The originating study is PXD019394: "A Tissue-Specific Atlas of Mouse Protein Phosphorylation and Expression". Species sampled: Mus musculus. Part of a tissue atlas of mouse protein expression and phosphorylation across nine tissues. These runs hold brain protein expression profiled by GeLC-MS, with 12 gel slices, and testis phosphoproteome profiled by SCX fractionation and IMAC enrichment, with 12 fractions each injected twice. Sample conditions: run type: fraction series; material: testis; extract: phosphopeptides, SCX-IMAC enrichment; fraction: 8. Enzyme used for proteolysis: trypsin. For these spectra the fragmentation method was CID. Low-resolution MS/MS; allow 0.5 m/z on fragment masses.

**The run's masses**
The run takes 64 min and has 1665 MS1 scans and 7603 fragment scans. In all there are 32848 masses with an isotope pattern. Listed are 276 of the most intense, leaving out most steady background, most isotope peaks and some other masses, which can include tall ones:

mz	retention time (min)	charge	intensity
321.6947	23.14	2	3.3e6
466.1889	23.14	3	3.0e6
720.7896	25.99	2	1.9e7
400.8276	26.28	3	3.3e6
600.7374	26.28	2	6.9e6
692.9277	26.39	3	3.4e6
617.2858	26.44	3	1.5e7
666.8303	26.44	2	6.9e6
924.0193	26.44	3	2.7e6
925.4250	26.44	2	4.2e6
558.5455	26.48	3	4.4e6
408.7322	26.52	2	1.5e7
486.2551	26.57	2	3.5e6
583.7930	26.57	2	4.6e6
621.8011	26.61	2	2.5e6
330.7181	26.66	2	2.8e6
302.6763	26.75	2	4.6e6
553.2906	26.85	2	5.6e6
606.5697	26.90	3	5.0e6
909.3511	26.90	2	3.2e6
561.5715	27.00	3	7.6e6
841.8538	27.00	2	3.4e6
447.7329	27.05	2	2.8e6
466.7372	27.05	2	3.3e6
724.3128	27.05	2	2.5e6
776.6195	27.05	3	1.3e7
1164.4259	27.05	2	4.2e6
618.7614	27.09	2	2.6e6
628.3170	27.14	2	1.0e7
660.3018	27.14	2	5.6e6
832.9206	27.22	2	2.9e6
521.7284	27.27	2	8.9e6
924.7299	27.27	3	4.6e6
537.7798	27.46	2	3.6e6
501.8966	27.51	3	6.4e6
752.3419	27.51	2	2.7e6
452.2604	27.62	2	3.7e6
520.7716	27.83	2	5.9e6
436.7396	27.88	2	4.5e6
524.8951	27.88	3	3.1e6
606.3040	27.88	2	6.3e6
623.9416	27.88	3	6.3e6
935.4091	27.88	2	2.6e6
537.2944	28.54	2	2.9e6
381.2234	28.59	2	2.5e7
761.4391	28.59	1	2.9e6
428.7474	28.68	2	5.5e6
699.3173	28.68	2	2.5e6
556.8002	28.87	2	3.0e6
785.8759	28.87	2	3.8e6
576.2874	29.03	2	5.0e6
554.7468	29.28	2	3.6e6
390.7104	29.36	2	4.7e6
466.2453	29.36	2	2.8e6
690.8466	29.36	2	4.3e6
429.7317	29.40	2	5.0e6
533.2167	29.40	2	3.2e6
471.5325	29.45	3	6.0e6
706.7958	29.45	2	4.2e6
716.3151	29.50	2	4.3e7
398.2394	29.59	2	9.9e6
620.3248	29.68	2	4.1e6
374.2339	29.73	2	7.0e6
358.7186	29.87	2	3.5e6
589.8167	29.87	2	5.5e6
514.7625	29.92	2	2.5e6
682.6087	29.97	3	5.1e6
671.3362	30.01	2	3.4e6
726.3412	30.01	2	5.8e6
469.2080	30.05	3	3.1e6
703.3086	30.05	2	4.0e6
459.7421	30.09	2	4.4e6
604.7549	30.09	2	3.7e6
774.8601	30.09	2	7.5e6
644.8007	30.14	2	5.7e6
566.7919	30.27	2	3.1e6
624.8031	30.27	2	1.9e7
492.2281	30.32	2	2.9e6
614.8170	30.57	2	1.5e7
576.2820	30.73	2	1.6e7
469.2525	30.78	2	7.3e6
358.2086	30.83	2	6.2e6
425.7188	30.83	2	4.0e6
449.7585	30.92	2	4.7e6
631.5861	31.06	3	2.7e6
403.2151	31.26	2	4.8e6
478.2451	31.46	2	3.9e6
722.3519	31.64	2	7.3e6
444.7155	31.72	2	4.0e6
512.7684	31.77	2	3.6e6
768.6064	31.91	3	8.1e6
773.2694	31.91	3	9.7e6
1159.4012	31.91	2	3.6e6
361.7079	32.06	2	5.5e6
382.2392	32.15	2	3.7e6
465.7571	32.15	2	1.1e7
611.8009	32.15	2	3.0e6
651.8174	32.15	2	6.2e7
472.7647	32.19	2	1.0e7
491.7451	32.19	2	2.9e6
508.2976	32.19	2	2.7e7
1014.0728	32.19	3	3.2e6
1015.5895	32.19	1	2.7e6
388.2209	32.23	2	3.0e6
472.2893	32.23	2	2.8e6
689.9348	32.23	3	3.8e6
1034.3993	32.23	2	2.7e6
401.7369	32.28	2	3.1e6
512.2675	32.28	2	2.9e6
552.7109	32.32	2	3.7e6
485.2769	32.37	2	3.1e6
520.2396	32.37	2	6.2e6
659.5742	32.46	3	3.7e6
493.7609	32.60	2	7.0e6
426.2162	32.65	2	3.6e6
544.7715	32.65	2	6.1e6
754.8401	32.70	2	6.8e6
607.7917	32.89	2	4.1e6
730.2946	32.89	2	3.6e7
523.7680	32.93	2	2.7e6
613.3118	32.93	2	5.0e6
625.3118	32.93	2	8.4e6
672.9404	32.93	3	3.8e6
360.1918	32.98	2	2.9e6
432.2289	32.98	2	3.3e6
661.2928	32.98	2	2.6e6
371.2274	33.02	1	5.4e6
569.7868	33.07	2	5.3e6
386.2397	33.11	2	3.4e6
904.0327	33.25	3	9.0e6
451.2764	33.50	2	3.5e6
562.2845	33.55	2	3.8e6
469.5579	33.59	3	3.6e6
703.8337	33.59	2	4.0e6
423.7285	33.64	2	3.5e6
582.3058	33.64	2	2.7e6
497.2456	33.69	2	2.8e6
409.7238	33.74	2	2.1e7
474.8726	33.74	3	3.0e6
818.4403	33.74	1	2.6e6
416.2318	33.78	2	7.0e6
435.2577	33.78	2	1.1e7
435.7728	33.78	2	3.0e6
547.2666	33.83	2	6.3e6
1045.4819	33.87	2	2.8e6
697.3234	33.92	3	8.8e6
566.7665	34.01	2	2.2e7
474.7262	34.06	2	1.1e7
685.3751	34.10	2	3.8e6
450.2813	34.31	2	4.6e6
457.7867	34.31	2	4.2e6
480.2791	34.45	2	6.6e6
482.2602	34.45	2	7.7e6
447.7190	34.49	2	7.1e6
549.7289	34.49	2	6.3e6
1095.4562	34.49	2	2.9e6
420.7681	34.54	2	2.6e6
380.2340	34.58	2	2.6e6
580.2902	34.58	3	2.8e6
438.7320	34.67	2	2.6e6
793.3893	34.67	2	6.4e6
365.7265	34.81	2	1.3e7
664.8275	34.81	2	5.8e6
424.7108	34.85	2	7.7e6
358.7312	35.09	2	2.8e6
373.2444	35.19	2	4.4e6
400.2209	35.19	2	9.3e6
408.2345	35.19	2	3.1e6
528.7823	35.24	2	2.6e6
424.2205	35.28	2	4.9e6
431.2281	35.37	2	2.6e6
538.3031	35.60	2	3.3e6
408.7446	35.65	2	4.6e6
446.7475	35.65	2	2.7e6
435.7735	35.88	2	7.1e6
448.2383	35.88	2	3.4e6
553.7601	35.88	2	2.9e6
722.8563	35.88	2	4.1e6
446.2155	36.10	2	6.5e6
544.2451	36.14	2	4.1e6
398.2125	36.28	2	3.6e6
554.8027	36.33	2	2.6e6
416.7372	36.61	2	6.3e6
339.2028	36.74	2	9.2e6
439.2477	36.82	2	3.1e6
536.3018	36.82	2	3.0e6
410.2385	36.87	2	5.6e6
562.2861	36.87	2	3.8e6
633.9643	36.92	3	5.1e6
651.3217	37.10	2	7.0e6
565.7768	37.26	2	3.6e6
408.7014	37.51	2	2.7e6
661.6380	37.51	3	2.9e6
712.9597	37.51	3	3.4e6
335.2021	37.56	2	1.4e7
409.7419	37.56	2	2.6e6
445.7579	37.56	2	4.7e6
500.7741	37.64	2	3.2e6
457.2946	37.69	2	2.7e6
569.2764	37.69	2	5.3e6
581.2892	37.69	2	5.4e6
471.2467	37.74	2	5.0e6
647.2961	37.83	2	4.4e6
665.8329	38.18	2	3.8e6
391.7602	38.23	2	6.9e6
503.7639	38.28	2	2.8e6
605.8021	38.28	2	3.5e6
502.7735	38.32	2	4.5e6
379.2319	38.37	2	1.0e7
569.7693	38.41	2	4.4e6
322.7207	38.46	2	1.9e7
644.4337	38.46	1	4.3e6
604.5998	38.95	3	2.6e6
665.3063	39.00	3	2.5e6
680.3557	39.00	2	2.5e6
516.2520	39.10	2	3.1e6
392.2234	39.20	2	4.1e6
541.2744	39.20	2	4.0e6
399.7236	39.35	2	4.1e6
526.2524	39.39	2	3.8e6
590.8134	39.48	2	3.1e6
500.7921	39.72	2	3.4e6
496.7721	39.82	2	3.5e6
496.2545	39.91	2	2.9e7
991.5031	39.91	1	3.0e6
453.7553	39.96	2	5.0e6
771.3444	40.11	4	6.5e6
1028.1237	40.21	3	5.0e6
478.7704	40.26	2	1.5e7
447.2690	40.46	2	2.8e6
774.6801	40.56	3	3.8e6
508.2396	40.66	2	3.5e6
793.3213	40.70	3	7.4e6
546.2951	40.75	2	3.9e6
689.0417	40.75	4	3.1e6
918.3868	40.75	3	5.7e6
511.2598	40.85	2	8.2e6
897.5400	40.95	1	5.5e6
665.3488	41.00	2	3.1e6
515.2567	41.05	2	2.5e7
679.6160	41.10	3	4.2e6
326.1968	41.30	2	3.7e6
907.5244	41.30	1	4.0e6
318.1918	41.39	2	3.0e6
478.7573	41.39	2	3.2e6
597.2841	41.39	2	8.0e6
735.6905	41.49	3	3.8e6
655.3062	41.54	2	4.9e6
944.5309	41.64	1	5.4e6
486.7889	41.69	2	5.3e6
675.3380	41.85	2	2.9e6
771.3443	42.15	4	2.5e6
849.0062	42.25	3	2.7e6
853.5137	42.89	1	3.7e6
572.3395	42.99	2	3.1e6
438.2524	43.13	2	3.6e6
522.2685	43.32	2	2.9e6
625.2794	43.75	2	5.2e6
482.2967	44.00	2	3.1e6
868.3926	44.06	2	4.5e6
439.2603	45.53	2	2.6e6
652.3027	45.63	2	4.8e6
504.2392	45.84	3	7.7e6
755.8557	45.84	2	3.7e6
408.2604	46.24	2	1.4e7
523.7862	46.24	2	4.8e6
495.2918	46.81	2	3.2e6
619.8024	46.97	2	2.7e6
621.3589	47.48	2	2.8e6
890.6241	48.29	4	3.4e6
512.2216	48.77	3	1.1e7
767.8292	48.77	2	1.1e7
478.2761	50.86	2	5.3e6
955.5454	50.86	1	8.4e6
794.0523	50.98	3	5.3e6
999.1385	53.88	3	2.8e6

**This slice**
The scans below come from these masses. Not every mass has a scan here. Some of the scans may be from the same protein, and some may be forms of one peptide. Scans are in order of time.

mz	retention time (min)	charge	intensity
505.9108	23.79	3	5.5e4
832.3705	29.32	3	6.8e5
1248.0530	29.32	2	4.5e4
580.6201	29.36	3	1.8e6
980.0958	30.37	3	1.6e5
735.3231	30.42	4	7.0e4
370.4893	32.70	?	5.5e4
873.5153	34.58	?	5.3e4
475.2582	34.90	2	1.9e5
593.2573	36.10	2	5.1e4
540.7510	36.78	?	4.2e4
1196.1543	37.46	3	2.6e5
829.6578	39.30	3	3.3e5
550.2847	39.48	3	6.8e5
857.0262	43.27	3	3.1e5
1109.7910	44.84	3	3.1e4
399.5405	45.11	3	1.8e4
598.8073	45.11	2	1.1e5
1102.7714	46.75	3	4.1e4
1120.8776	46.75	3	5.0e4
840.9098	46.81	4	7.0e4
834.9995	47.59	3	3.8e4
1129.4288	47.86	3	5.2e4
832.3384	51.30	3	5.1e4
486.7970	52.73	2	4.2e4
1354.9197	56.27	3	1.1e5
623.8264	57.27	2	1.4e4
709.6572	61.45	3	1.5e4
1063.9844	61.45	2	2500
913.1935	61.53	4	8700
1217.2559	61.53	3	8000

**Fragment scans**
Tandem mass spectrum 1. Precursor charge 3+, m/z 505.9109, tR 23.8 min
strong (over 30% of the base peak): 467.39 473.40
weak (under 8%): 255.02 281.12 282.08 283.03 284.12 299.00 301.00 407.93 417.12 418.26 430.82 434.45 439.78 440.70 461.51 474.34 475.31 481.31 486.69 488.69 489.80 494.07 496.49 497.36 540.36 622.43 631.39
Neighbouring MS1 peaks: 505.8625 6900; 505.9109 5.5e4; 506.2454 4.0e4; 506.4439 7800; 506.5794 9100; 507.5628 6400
Peptide call: SS(ph)PSKAPPSGPAPAGK
Estimated confidence: more likely than not
Runners-up: S(ph)SPSKAPPSGPAPAGK (less likely)
These differ only in where the modification sits.
Protein: Coiled-coil and C2 domain-containing protein 1A (Cc2d1a, Q8K1A6)
Peaks accounted for under the best match: 473.40 [p-H3PO4+++], 631.39 [y14++]

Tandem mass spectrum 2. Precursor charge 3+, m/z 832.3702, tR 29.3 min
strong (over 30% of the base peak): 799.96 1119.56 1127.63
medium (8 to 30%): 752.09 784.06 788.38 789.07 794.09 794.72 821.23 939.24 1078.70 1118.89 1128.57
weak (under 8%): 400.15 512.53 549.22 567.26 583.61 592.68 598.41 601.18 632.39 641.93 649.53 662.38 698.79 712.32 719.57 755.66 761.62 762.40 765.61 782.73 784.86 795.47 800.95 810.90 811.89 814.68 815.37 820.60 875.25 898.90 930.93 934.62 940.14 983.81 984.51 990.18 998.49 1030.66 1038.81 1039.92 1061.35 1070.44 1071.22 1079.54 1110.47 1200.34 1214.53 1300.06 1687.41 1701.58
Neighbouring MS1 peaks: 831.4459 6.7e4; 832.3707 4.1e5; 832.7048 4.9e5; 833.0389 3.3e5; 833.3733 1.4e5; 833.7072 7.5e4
Peptide call: IQC(cam)QAQQENLSGNNDEVS(ph)PKR
Estimated confidence: almost certain
Runners-up: none
Protein: Serine/threonine-protein kinase ATR (Atr, Q9JKK8)
Peaks accounted for: 400.15 [y3+], 567.26 [y4+], 601.18 [b5+], 712.32 [b6-NH3+], 752.09 [y19+++], 789.07 [y20-H2O+++ or y20-NH3+++], 794.72 [y20+++], 795.47 [y6+], 799.96 [p-H3PO4+++], 898.90 [y16-H3PO4++], 934.62 [y17-H3PO4++], 939.24 [y16-H2O++ or y16-NH3++], 998.49 [y18-H3PO4++], 1078.70 [y19-H3PO4++], 1118.89 [y19-H2O++ or y19-NH3++], 1127.63 [y19++]

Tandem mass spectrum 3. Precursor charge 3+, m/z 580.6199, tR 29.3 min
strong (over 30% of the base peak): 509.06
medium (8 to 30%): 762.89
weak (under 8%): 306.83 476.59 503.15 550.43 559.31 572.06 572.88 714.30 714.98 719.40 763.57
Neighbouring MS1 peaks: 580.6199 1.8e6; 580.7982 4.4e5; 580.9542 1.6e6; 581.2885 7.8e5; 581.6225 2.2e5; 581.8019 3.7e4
Peptide call: TNPPTQKPPS(ph)PPVSGR
Estimated confidence: about even
Runners-up: TNPPT(ph)QKPPSPPVSGR (less likely); TNPPTQKPPSPPVS(ph)GR (less likely)
These differ only in where the modification sits.
Protein: Abl interactor 1 (Abi1, Q8CBW3), if the peptide is right
Peaks accounted for under the best match: 509.06 [y14+++], 762.89 [y14++]

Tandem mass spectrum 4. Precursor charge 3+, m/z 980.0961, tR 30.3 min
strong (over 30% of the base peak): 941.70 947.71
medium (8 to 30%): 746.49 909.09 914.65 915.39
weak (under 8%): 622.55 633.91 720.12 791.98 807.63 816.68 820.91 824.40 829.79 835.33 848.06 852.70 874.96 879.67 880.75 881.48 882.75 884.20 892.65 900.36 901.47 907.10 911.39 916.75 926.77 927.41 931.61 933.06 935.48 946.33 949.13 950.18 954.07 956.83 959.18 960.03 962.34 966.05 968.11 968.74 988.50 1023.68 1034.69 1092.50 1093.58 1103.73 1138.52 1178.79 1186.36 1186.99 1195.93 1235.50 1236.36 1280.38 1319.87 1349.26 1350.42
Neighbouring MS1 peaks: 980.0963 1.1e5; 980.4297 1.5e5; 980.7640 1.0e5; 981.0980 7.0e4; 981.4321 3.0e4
Peptide call: LSTS(ph)PATRDEAAS(ph)PGAKDTSLSSEGNTK
Estimated confidence: about even
Runners-up: LS(ph)TSPATRDEAAS(ph)PGAKDTSLSSEGNTK (less likely); LST(ph)SPATRDEAAS(ph)PGAKDTSLSSEGNTK (less likely)
These differ only in where the modification sits.
Protein: Transcription factor 20 (Tcf20, Q9EPQ8)
Peaks accounted for under the best match: 746.49 [y15++], 947.71 [p-H3PO4+++], 1235.50 [y24++]

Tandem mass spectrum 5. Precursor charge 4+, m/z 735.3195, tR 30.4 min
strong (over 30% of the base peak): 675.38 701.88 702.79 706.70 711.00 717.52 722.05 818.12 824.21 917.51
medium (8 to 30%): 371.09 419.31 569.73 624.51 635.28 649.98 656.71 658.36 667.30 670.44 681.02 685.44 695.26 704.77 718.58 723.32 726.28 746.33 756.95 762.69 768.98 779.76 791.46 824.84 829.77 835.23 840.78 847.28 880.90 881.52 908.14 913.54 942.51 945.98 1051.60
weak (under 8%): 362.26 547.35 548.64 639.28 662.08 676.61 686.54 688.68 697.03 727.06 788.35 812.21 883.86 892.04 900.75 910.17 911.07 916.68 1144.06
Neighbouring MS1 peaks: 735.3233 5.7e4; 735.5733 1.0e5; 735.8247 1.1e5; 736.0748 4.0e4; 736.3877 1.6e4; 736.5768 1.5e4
Peptide call: LSTS(ph)PATRDEAAS(ph)PGAKDTSLSSEGNTK
Estimated confidence: about even
Runners-up: LS(ph)TSPATRDEAAS(ph)PGAKDTSLSSEGNTK (less likely); LST(ph)SPATRDEAAS(ph)PGAKDTSLSSEGNTK (less likely)
These differ only in where the modification sits.
Protein: Transcription factor 20 (Tcf20, Q9EPQ8), if the peptide is right
Peaks accounted for under the best match: 362.26 [y3+], 371.09 [b4-H3PO4+], 419.31 [y4+], 569.73 [b10++ or y11++], 635.28 [y6+], 675.38 [b13-H3PO4++], 701.88 [y21-H3PO4+++ or b20+++], 711.00 [p-H3PO4++++], 722.05 [y7+], 746.33 [y15++], 768.98 [b22+++], 824.21 [y24+++], 829.77 [y16++], 835.23 [y8+], 913.54 [y26+++], 916.68 [y19-H3PO4++], 942.51 [y27+++]

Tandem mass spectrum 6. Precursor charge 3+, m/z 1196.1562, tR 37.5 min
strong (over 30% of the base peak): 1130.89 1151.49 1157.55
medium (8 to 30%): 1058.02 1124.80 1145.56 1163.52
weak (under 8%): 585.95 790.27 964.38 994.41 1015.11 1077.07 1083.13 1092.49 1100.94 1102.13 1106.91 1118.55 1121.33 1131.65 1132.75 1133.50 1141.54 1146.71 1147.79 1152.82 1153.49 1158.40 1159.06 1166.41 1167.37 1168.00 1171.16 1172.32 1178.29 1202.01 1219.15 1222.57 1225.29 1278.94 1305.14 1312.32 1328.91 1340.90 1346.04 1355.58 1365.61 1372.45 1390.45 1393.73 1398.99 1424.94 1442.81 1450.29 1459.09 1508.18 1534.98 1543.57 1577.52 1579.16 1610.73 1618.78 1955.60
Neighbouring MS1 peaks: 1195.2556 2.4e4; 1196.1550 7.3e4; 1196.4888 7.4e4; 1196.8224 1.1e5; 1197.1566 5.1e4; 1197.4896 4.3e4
Peptide call: AVSTAAAMSSSSSS(ph)S(ph)PKEETYEEDREFESQAK
Estimated confidence: about even
Runners-up: AVSTAAAMSSSS(ph)SSS(ph)PKEETYEEDREFESQAK (less likely); AVSTAAAMSSSSS(ph)SS(ph)PKEETYEEDREFESQAK (less likely); AVSTAAAMSSS(ph)SSSS(ph)PKEETYEEDREFESQAK (less likely)
These differ only in where the modification sits.
Protein: RRM domain-containing protein (Hnrnpll, Q3UXJ3)
Peaks accounted for under the best match: 790.27 [b9+], 964.38 [b11+], 994.41 [y8+], 1058.02 [y17++], 1141.54 [y18++], 1163.52 [p-H3PO4+++], 1355.58 [y22++], 1393.73 [y24-H3PO4++], 1398.99 [y23++], 1442.81 [y24++], 1459.09 [y25-H3PO4++], 1508.18 [y25++], 1543.57 [y26++], 1577.52 [b28++], 1579.16 [y27++], 1955.60 [b19+]

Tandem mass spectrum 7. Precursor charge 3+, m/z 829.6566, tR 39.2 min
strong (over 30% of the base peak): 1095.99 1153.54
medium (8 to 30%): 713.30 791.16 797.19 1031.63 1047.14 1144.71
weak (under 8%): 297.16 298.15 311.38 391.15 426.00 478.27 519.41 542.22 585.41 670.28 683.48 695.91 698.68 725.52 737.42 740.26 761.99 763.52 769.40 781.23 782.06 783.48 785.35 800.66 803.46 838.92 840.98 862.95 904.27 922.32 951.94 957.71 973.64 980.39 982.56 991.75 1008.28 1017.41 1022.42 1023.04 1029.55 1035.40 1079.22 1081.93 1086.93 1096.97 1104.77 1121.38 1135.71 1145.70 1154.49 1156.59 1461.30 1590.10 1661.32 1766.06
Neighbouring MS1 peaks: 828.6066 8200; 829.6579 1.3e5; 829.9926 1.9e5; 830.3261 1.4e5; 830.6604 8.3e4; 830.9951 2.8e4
Peptide call: KQSQIQNQQS(ph)SDLDS(ph)DVEDY
Estimated confidence: about even
Runners-up: KQSQIQNQQSS(ph)DLDS(ph)DVEDY (about even)
These differ only in where the modification sits.
Protein: DNA ligase 1 (Lig1, P37913)
Peaks accounted for under the best match: 297.16 [y2+], 426.00 [y3+], 478.27 [b8++], 585.41 [b5+], 713.30 [b6+], 783.48 [b13++], 797.19 [p-H3PO4+++], 982.56 [b17-H3PO4++], 1022.42 [b17-H2O++], 1031.63 [b17++], 1035.40 [y8+], 1047.14 [b18-H3PO4++], 1086.93 [b18-H2O++], 1095.99 [b18++], 1104.77 [b19-H3PO4++], 1144.71 [b19-H2O++], 1153.54 [b19++]

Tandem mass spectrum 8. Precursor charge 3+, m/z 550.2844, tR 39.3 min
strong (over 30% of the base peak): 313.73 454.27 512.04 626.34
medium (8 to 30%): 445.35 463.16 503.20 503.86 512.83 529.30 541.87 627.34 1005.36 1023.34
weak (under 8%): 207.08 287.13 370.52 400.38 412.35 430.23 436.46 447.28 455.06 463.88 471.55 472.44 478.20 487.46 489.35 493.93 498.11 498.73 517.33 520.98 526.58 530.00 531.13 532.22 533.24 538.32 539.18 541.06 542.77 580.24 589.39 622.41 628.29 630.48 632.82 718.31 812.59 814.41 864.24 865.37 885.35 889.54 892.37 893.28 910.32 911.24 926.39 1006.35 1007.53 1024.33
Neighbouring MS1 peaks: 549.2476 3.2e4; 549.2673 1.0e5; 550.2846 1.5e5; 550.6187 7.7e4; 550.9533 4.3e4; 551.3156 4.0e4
Peptide call: LLRS(ph)SADSLPGPISR
Estimated confidence: about even
Runners-up: LLRSS(ph)ADSLPGPISR (about even); LLRSSADS(ph)LPGPISR (less likely)
These differ only in where the modification sits.
Protein: Nuclear receptor coactivator 5 (Ncoa5, Q91W39)
Peaks accounted for under the best match: 313.73 [y6++], 412.35 [b7++], 454.27 [y4-H2O+], 463.16 [b9-H3PO4++], 472.44 [y4+], 503.20 [b9-H2O++], 512.04 [b10-H3PO4++ or b9++], 529.30 [y5+], 532.22 [b4-H2O+], 626.34 [y6+], 627.34 [y6+ isotope], 910.32 [b8+], 911.24 [b8+ isotope], 1005.36 [b9-H2O+], 1006.35 [b9-H2O+ isotope], 1023.34 [b9+], 1024.33 [b9+ isotope]

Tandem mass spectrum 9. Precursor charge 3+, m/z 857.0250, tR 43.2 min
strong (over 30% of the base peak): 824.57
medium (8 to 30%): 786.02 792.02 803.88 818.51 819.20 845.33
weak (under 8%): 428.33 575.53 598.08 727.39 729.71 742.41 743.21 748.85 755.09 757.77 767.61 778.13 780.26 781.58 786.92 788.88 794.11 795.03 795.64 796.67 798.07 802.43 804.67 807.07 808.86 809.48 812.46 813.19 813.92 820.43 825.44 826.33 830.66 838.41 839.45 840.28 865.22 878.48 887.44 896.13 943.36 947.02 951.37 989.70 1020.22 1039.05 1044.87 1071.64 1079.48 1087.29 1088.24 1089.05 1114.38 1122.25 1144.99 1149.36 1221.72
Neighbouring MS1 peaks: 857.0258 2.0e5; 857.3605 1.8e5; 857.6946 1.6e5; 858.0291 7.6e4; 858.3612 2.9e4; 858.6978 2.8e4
Peptide call: INS(ph)SGKES(ph)PGSSEFFQEAVSHGK
Estimated confidence: more likely than not
Runners-up: INSS(ph)GKES(ph)PGSSEFFQEAVSHGK (less likely)
These differ only in where the modification sits.
Protein: Mesoderm induction early response protein 1 (Mier1, Q5UAK0)
Peaks accounted for under the best match: 575.53 [y10++], 727.39 [y7+], 803.88 [y15++], 824.57 [p-H3PO4+++], 887.44 [y16++], 1088.24 [y20++]

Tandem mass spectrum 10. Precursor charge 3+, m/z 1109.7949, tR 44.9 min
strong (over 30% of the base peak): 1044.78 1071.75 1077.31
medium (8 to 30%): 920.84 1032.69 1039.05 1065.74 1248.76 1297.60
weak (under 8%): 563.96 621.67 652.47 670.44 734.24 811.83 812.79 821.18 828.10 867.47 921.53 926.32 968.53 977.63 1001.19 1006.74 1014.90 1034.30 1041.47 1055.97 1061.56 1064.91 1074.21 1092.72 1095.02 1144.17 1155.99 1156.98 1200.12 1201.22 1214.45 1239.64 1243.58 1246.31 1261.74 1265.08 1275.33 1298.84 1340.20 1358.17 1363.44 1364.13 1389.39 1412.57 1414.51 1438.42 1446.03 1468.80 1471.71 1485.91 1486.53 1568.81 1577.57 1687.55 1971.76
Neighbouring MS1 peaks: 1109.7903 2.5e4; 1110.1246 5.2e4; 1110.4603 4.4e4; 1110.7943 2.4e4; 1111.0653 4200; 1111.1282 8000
Peptide call: DIKFDDS(ph)DTEQIAEEGDDNLANSAS(ph)PSKR
Estimated confidence: about even
Runners-up: DIKFDDS(ph)DTEQIAEEGDDNLANSASPS(ph)KR (less likely); DIKFDDS(ph)DTEQIAEEGDDNLANS(ph)ASPSKR (less likely); DIKFDDSDT(ph)EQIAEEGDDNLANSAS(ph)PSKR (less likely)
These differ only in where the modification sits.
Protein: 1-phosphatidylinositol 3-phosphate 5-kinase (Pikfyve, Q9Z1T6)
Peaks accounted for under the best match: 563.96 [y11-H3PO4++], 670.44 [y12++], 734.24 [b6+], 920.84 [y17++], 926.32 [y8+], 977.63 [y18++], 1032.69 [y19-H2O++], 1039.05 [y28-H3PO4+++], 1041.47 [y19++], 1065.74 [y28-H2O+++], 1071.75 [y28+++], 1077.31 [p-H3PO4+++], 1246.31 [b10+], 1248.76 [y23-H3PO4++], 1297.60 [y23++], 1687.55 [b14+], 1971.76 [b17-NH3+]

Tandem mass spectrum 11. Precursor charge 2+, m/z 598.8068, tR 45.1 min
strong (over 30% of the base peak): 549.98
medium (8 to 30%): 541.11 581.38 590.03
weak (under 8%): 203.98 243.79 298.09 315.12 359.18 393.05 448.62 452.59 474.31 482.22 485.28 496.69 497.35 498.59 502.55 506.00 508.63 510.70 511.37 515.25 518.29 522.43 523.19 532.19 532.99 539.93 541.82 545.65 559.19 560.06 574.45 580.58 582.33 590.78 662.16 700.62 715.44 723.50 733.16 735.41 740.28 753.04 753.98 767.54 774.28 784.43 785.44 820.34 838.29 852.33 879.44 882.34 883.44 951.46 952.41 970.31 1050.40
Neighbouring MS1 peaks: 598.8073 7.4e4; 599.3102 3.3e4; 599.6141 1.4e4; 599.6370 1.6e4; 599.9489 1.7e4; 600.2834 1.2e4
Peptide call: WQS(ph)LKDLVK
Estimated confidence: almost certain
Runners-up: none
Protein: Heterogeneous nuclear ribonucleoprotein M (Hnrnpm, Q9D0E1)
Peaks accounted for: 298.09 [b2-NH3+], 359.18 [y3+], 474.31 [y4+], 549.98 [p-H3PO4++], 590.03 [p-H2O++], 715.44 [y6+], 740.28 [b6-H3PO4+], 784.43 [y7-H3PO4+], 785.44 [y7-H3PO4+ isotope], 838.29 [b6+], 882.34 [y7+], 883.44 [y7+ isotope], 1050.40 [b8+]

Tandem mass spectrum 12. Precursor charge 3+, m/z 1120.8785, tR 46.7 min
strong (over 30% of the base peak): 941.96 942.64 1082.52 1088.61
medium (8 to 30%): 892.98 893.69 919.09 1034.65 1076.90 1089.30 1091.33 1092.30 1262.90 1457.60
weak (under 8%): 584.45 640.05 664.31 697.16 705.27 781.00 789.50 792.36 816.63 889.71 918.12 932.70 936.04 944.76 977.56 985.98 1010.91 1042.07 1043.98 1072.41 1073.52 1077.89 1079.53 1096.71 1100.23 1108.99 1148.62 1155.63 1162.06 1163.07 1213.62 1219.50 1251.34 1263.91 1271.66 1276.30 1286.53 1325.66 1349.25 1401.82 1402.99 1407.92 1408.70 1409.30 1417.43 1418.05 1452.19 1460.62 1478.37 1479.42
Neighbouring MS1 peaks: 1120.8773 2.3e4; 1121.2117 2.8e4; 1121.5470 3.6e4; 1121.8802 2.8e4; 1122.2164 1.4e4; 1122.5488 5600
Peptide call: EMAVQYDVEDLGQPPKAPDTVSVVKPGS(ph)PAR
Estimated confidence: highly likely
Runners-up: none
Protein: RNA exonuclease 1 homolog (Rexo1, Q7TT28)
Peaks accounted for: 664.31 [y6+], 705.27 [b6-NH3+], 781.00 [y15++], 792.36 [y7+], 893.69 [y17++], 941.96 [y18++], 1034.65 [y20++], 1082.52 [y21-H2O++ or y21-NH3++], 1088.61 [p-H3PO4+++], 1091.33 [y21++], 1148.62 [y22++], 1262.90 [y24++], 1349.25 [b25++], 1401.82 [y26++]

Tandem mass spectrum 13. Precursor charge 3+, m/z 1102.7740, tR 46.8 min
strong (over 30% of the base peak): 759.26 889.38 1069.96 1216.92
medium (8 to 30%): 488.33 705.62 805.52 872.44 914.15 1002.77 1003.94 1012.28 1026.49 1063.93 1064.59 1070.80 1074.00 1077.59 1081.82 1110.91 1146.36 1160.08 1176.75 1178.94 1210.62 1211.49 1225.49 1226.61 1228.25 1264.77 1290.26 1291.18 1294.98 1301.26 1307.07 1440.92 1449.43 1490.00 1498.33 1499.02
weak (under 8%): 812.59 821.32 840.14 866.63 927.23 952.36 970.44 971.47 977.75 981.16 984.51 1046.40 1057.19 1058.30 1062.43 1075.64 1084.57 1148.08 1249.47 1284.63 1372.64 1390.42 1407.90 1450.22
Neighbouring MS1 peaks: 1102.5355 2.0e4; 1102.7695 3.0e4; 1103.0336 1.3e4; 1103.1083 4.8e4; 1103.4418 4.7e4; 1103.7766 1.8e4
Peptide call: YFDTNSEIEEES(ph)EEDEDYIPSEDWKK
Estimated confidence: more likely than not
Runners-up: none
Protein: Mesoderm induction early response protein 1 (Mier1, Q5UAK0), if the peptide is right
Peaks accounted for: 705.62 [y11++ or y5+], 872.44 [y7-NH3+], 889.38 [y7+], 952.36 [b8-H2O+], 970.44 [b8+], 984.51 [y8-H2O+], 1002.77 [y8+], 1062.43 [b17-H2O++], 1069.96 [p-H3PO4+++], 1176.75 [y19-H3PO4++], 1210.62 [b10-H2O+], 1211.49 [b10-NH3+], 1216.92 [y19-H2O++ or y19-NH3++], 1225.49 [y19++], 1284.63 [y21-H3PO4++], 1290.26 [y20++], 1390.42 [y22++], 1440.92 [y23++], 1499.02 [y24++]

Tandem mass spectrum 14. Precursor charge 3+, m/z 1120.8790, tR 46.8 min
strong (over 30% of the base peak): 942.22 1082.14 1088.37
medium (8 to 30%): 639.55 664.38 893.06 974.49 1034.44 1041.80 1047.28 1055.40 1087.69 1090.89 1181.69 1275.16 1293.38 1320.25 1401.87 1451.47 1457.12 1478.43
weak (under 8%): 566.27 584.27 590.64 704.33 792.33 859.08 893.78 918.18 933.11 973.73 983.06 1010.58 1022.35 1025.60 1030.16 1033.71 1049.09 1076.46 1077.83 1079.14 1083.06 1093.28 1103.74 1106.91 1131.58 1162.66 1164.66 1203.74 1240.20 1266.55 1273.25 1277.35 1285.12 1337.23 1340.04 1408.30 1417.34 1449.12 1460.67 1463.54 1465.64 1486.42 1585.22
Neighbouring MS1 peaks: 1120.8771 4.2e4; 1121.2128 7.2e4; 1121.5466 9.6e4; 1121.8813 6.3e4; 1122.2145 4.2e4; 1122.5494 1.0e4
Same precursor as scan 12 and at about the same time. Recurring here: scan 12's y6+, y7+, y18++, y21++ and y26++.
Peptide call: EMAVQYDVEDLGQPPKAPDTVSVVKPGS(ph)PAR
Estimated confidence: highly likely
Runners-up: none
Protein: RNA exonuclease 1 homolog (Rexo1, Q7TT28)
Peaks accounted for: 566.27 [y6-H3PO4+], 639.55 [y12++], 664.38 [y6+], 704.33 [b6-H2O+], 792.33 [y7+], 942.22 [y18++], 974.49 [b28-H3PO4+++], 1034.44 [y20++ or y29+++], 1047.28 [b9-H2O+], 1082.14 [y21-H2O++], 1088.37 [p-H3PO4+++], 1090.89 [y21++], 1285.12 [b24++], 1293.38 [b11+], 1320.25 [y25++], 1401.87 [y26++], 1457.12 [y27-H2O++ or y27-NH3++], 1465.64 [y27++], 1478.43 [b13+]

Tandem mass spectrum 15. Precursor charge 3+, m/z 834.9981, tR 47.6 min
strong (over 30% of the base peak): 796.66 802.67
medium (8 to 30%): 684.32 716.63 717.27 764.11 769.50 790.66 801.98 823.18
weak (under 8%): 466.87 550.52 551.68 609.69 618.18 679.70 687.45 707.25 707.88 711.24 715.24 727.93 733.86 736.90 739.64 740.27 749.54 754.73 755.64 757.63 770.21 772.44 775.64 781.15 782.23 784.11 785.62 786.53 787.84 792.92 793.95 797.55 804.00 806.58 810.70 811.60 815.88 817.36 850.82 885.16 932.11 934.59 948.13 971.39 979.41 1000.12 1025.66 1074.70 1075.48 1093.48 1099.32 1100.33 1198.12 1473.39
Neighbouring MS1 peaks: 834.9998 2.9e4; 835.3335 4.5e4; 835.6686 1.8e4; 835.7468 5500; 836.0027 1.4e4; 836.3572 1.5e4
Peptide call: STS(ph)PHDVDLC(cam)LVS(ph)PC(cam)EFSHR
Estimated confidence: about even
Runners-up: S(ph)TSPHDVDLC(cam)LVS(ph)PC(cam)EFSHR (less likely); ST(ph)SPHDVDLC(cam)LVS(ph)PC(cam)EFSHR (less likely)
These differ only in where the modification sits.
Protein: Microtubule-associated protein 1S (Map1s, Q8C052)
Peaks accounted for under the best match: 466.87 [y7++], 684.32 [y16+++ or y17-H3PO4+++], 687.45 [y11-H3PO4++], 716.63 [y17+++], 772.44 [y18+++], 802.67 [p-H3PO4+++], 1025.66 [y17-H3PO4++], 1074.70 [y17++], 1099.32 [y8+], 1100.33 [y8+ isotope]

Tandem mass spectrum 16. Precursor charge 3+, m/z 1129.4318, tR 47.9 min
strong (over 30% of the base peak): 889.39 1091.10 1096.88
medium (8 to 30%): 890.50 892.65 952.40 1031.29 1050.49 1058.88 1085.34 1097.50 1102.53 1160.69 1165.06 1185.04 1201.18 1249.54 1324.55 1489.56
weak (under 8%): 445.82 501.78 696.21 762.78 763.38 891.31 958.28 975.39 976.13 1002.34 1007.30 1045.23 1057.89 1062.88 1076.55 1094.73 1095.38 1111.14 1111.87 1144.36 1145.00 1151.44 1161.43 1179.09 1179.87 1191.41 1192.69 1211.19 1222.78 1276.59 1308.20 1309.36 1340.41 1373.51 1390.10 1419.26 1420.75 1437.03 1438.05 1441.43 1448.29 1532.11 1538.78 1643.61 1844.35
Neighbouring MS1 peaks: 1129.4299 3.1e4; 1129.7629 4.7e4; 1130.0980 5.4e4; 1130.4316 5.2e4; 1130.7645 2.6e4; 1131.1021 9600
Peptide call: YFDTNS(ph)EIEEES(ph)EEDEDYIPSEDWKK
Estimated confidence: highly likely
Runners-up: none
Protein: Mesoderm induction early response protein 1 (Mier1, Q5UAK0)
Peaks accounted for: 501.78 [y8++], 762.78 [y12++], 889.39 [y7+], 890.50 [y7+ isotope], 952.40 [b8-H3PO4+], 975.39 [y15++], 1002.34 [y8+], 1031.29 [y16-NH3++ or y16-H2O++], 1050.49 [b8+], 1095.38 [y17-H2O++], 1096.88 [p-H3PO4+++], 1102.53 [b17-H2O++], 1160.69 [y18-NH3++], 1161.43 [b9-H2O+], 1192.69 [b18++], 1249.54 [b19++], 1308.20 [b10+], 1309.36 [b10+ isotope], 1324.55 [y21-H3PO4++], 1373.51 [y21++], 1489.56 [y24-H3PO4++], 1538.78 [y24++]

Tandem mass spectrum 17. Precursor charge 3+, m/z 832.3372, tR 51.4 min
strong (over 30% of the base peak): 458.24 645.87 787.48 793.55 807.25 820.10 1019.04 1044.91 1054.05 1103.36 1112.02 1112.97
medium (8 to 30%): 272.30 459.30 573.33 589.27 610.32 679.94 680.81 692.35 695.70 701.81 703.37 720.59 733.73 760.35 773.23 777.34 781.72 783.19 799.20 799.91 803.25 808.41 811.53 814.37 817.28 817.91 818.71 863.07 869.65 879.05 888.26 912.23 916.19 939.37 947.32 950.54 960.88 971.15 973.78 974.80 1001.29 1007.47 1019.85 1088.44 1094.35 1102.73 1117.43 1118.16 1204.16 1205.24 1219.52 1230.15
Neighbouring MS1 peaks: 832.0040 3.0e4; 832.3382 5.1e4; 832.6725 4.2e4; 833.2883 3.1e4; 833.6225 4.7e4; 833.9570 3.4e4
Peptide call: FFHVSGGVDGDTASS(ph)DDFDWPR isolated at M+1
Estimated confidence: more likely than not
Runners-up: FFHVSGGVDGDTAS(ph)SDDFDWPR isolated at M+1 (less likely)
These differ only in where the modification sits.
Protein: Autophagy-related protein 2 homolog B (Atg2b, Q80XK6)
Peaks accounted for under the best match: 272.30 [y2+], 458.24 [y3+], 459.30 [y3+ isotope], 573.33 [y4+], 610.32 [b12++], 645.87 [b13++], 703.37 [y5-NH3+], 720.59 [y5+], 773.23 [b15++], 781.72 [b16-H3PO4++], 879.05 [b17-H2O++], 888.26 [b17++], 950.54 [y7+], 1019.04 [b19++], 1112.02 [b20++], 1117.43 [y8+], 1219.52 [b12+]

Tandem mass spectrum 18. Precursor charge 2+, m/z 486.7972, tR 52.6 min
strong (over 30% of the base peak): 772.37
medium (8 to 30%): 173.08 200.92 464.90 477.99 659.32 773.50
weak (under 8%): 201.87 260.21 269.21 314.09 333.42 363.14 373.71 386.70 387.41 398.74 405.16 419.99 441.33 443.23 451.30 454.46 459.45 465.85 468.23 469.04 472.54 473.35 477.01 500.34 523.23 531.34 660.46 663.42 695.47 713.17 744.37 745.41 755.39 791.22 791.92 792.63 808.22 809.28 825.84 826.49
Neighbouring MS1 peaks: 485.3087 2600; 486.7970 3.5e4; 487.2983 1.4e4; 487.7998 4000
Peptide call: SILWNVLK
Estimated confidence: almost certain
Runners-up: none
Protein: Serine/threonine-protein kinase ATR (Atr, Q9JKK8)
Peaks accounted for: 173.08 [a2+], 200.92 [b2+], 314.09 [b3+], 386.70 [y6++], 473.35 [y4+], 477.99 [p-H2O++], 500.34 [b4+], 659.32 [y5+], 660.46 [y5+ isotope], 772.37 [y6+], 773.50 [y6+ isotope], 809.28 [b7-NH3+], 826.49 [b7+]

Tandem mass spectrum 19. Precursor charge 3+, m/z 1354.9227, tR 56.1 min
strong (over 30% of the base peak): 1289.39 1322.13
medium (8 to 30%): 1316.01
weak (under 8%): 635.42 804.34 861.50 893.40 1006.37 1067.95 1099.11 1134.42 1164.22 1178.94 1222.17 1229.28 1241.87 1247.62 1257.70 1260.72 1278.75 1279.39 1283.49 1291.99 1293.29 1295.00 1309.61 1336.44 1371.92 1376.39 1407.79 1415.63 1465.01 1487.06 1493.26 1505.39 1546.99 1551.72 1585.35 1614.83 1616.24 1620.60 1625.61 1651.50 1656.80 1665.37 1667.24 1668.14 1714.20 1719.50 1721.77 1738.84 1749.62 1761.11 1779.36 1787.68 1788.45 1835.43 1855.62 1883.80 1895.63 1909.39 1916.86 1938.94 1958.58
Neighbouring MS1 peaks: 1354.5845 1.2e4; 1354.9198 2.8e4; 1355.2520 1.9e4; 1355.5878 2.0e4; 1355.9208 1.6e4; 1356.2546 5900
Peptide call: NASTSFQELEDKKELS(ph)EES(ph)EDEELQLEEFPMLK isolated at M+1
Estimated confidence: more likely than not
Runners-up: NAS(ph)TSFQELEDKKELSEES(ph)EDEELQLEEFPMLK isolated at M+1 (less likely); NASTS(ph)FQELEDKKELSEES(ph)EDEELQLEEFPMLK isolated at M+1 (less likely); NAS(ph)TSFQELEDKKELS(ph)EESEDEELQLEEFPMLK isolated at M+1 (less likely)
These differ only in where the modification sits.
Protein: DnaJ homolog subfamily C member 2 (Dnajc2, P54103)
Peaks accounted for under the best match: 893.40 [y7+], 1006.37 [y8+], 1134.42 [y9+], 1247.62 [y10+], 1278.75 [b21++], 1283.49 [y20-H2O++], 1295.00 [b22-H3PO4++], 1322.13 [p-H3PO4+++], 1407.79 [b23++], 1585.35 [b26++], 1665.37 [b28-H3PO4++], 1714.20 [b28++], 1738.84 [b29-H3PO4++], 1958.58 [b32++]

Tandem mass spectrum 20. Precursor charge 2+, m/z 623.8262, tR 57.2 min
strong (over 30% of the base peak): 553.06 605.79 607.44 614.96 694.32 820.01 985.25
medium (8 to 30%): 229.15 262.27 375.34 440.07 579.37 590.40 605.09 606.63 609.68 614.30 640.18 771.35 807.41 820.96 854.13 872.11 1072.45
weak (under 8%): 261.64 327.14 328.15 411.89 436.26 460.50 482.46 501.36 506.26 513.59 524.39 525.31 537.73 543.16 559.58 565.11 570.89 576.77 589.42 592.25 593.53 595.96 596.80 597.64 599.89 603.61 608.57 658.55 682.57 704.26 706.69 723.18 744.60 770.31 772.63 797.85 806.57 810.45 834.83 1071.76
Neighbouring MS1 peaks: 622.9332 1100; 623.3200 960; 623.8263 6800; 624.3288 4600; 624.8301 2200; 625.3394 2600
Peptide call: (pyro)-QSQLLSTMLSR
Estimated confidence: almost certain
Runners-up: none
Protein: Ras-associating and dilute domain-containing protein (Radil, Q69Z89)
Peaks accounted for: 262.27 [y2+], 327.14 [b3+], 375.34 [y3+], 440.07 [b4+], 506.26 [y4+], 553.06 [b5+], 607.44 [y5+], 608.57 [y5+ isotope], 614.96 [p-H2O++], 640.18 [b6+], 694.32 [y6+], 723.18 [b7-H2O+], 807.41 [y7+], 872.11 [b8+], 985.25 [b9+], 1072.45 [b10+]

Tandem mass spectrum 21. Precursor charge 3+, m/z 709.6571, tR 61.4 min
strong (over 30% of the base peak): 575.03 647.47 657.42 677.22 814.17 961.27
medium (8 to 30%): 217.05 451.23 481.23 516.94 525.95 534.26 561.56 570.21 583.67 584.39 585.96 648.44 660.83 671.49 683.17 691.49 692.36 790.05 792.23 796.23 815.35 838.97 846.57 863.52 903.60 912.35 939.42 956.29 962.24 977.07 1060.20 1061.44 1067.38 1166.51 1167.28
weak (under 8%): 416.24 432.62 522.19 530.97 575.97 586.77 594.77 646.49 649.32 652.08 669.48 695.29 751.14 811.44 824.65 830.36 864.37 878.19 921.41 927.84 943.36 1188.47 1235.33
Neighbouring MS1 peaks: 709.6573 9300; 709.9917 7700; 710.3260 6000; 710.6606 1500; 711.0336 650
Peptide call: SEAKDNFFQVFS(ph)PVFER
Estimated confidence: almost certain
Runners-up: none
Protein: DnaJ homolog subfamily C member 2 (Dnajc2, P54103)
Peaks accounted for: 217.05 [b2+], 416.24 [b4+], 451.23 [y3+], 481.23 [y7++], 534.26 [b9++], 583.67 [b10++], 594.77 [y9++], 647.47 [y5+], 657.42 [b11++], 677.22 [p-H3PO4+++], 792.23 [b7+], 796.23 [y6-H2O+], 814.17 [y6+], 815.35 [y6+ isotope], 838.97 [b14++], 863.52 [b15-H3PO4++ or y7-H3PO4+], 903.60 [b15-H2O++], 912.35 [b15++], 921.41 [b8-H2O+], 927.84 [b16-H3PO4++], 939.42 [b8+], 943.36 [y7-H2O+], 956.29 [y15++], 961.27 [y7+], 962.24 [y7+ isotope], 977.07 [b16++], 1060.20 [y8+], 1067.38 [b9+], 1166.51 [b10+], 1188.47 [y9+]

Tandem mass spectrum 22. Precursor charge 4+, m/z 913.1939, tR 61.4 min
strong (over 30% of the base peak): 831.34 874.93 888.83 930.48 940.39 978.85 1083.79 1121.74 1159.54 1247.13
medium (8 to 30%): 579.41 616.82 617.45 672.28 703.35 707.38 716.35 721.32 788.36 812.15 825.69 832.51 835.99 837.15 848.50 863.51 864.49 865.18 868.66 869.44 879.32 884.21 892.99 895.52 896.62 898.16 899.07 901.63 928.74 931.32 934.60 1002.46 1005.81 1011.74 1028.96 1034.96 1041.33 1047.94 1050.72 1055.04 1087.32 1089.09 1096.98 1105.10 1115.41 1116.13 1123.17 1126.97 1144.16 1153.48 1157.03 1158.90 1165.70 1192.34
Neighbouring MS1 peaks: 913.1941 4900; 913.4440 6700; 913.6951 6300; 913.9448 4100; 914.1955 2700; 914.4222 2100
Peptide call: VHGLPS(ph)TNLQGSGLSTGS(ph)PEKDGLNLVDVSELLR
Estimated confidence: less likely
Runners-up: VHGLPSTNLQGS(ph)GLSTGS(ph)PEKDGLNLVDVSELLR (less likely); VHGLPST(ph)NLQGSGLSTGS(ph)PEKDGLNLVDVSELLR (less likely); VHGLPS(ph)TNLQGSGLS(ph)TGSPEKDGLNLVDVSELLR (less likely)
These differ only in where the modification sits.
Protein: Centrobin (Cntrob, Q8CB62), if the peptide is right
Peaks accounted for under the best match: 617.45 [y5+], 672.28 [b14-H3PO4++], 716.35 [y6+], 721.32 [b14++], 831.34 [y7+], 832.51 [y7+ isotope], 874.93 [b26-H3PO4+++], 888.83 [p-H3PO4++++], 930.48 [y8+], 931.32 [y8+ isotope], 940.39 [b27+++], 978.85 [b28+++], 1083.79 [b31+++], 1121.74 [b32+++], 1159.54 [b33+++], 1247.13 [b24++]

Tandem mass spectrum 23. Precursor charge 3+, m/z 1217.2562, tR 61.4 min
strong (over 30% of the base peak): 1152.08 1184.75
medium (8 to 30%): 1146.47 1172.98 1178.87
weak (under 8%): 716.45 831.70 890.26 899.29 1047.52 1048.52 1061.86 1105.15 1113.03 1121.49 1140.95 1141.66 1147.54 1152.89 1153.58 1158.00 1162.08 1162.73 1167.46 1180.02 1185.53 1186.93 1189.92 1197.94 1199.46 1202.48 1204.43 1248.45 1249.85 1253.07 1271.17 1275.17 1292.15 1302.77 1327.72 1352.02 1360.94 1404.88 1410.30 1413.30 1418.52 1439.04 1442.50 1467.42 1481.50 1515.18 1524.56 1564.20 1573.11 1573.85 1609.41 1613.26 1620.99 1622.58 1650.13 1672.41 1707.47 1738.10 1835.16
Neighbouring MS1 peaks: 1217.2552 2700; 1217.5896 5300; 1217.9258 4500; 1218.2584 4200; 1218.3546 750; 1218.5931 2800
Peptide call: VHGLPSTNLQGSGLS(ph)TGS(ph)PEKDGLNLVDVSELLR
Estimated confidence: less likely
Runners-up: VHGLPSTNLQGS(ph)GLSTGS(ph)PEKDGLNLVDVSELLR (less likely); VHGLPSTNLQGSGLST(ph)GS(ph)PEKDGLNLVDVSELLR (less likely)
These differ only in where the modification sits.
Protein: Centrobin (Cntrob, Q8CB62), if the peptide is right
Peaks accounted for under the best match: 716.45 [y6+], 831.70 [y7+], 899.29 [y16++], 1113.03 [b22-H3PO4++], 1141.66 [b23-H3PO4++], 1162.08 [b22++], 1184.75 [p-H3PO4+++], 1327.72 [y12+], 1360.94 [b26++], 1410.30 [b27++], 1622.58 [y30++], 1707.47 [y32++]

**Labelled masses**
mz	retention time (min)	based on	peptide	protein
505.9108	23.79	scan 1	SS(ph)PSKAPPSGPAPAGK (site uncertain)	Cc2d1a
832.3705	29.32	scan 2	IQC(cam)QAQQENLSGNNDEVS(ph)PKR	Atr
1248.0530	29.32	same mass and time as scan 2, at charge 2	IQC(cam)QAQQENLSGNNDEVS(ph)PKR	Atr
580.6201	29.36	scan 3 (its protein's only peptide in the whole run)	TNPPTQKPPS(ph)PPVSGR (only a guess)	Abi1, if the peptide is right (rests on one peptide)
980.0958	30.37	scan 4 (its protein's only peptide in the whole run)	LSTS(ph)PATRDEAAS(ph)PGAKDTSLSSEGNTK (site uncertain)	Tcf20 (rests on one peptide)
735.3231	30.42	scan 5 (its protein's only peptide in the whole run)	LSTS(ph)PATRDEAAS(ph)PGAKDTSLSSEGNTK (uncertain)	Tcf20, if the peptide is right (rests on one peptide)
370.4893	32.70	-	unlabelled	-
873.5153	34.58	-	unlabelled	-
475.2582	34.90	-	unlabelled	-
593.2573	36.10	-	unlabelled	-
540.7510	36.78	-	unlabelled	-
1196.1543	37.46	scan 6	AVSTAAAMSSSSSS(ph)S(ph)PKEETYEEDREFESQAK (site uncertain)	Hnrnpll
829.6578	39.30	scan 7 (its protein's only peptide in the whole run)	KQSQIQNQQS(ph)SDLDS(ph)DVEDY (site uncertain)	Lig1 (rests on one peptide)
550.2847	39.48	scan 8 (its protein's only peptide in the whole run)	LLRS(ph)SADSLPGPISR (site uncertain)	Ncoa5 (rests on one peptide)
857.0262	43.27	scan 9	INS(ph)SGKES(ph)PGSSEFFQEAVSHGK (site uncertain)	Mier1
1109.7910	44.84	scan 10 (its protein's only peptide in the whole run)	DIKFDDS(ph)DTEQIAEEGDDNLANSAS(ph)PSKR (site uncertain)	Pikfyve (rests on one peptide)
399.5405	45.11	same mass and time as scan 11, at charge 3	WQS(ph)LKDLVK	Hnrnpm
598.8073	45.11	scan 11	WQS(ph)LKDLVK	Hnrnpm
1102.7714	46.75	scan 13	YFDTNSEIEEES(ph)EEDEDYIPSEDWKK (uncertain)	Mier1, if the peptide is right
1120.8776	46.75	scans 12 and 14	EMAVQYDVEDLGQPPKAPDTVSVVKPGS(ph)PAR	Rexo1
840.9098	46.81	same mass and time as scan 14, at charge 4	EMAVQYDVEDLGQPPKAPDTVSVVKPGS(ph)PAR	Rexo1
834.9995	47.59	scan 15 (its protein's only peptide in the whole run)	STS(ph)PHDVDLC(cam)LVS(ph)PC(cam)EFSHR (site uncertain)	Map1s (rests on one peptide)
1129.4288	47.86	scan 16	YFDTNS(ph)EIEEES(ph)EEDEDYIPSEDWKK	Mier1
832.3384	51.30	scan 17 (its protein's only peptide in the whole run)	FFHVSGGVDGDTASS(ph)DDFDWPR isolated at M+1 (site uncertain)	Atg2b (rests on one peptide)
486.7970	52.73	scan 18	SILWNVLK	Atr
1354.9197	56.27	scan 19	NASTSFQELEDKKELS(ph)EES(ph)EDEELQLEEFPMLK isolated at M+1 (site uncertain)	Dnajc2
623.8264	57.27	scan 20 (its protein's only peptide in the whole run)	(pyro)-QSQLLSTMLSR	Radil (rests on one peptide)
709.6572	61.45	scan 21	SEAKDNFFQVFS(ph)PVFER	Dnajc2
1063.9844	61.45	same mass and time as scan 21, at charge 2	SEAKDNFFQVFS(ph)PVFER	Dnajc2
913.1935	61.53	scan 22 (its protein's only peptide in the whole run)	VHGLPS(ph)TNLQGSGLSTGS(ph)PEKDGLNLVDVSELLR (only a guess)	Cntrob, if the peptide is right (rests on one peptide)
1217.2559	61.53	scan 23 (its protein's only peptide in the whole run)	VHGLPSTNLQGSGLS(ph)TGS(ph)PEKDGLNLVDVSELLR (only a guess)	Cntrob, if the peptide is right (rests on one peptide)

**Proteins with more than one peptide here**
- Scans 2 and 18: 2 peptides of Serine/threonine-protein kinase ATR (Atr, Q9JKK8). These scans cover residues 414-434 and 463-470 of its 2635 residues.
- Scans 9 and 16: 2 peptides of Mesoderm induction early response protein 1 (Mier1, Q5UAK0). These scans cover residues 154-179 and 480-502 of its 511 residues. Scan 13 may belong here too.
- Scans 19 and 21: 2 peptides of DnaJ homolog subfamily C member 2 (Dnajc2, P54103). These scans cover residues 45-77 and 172-188 of its 621 residues.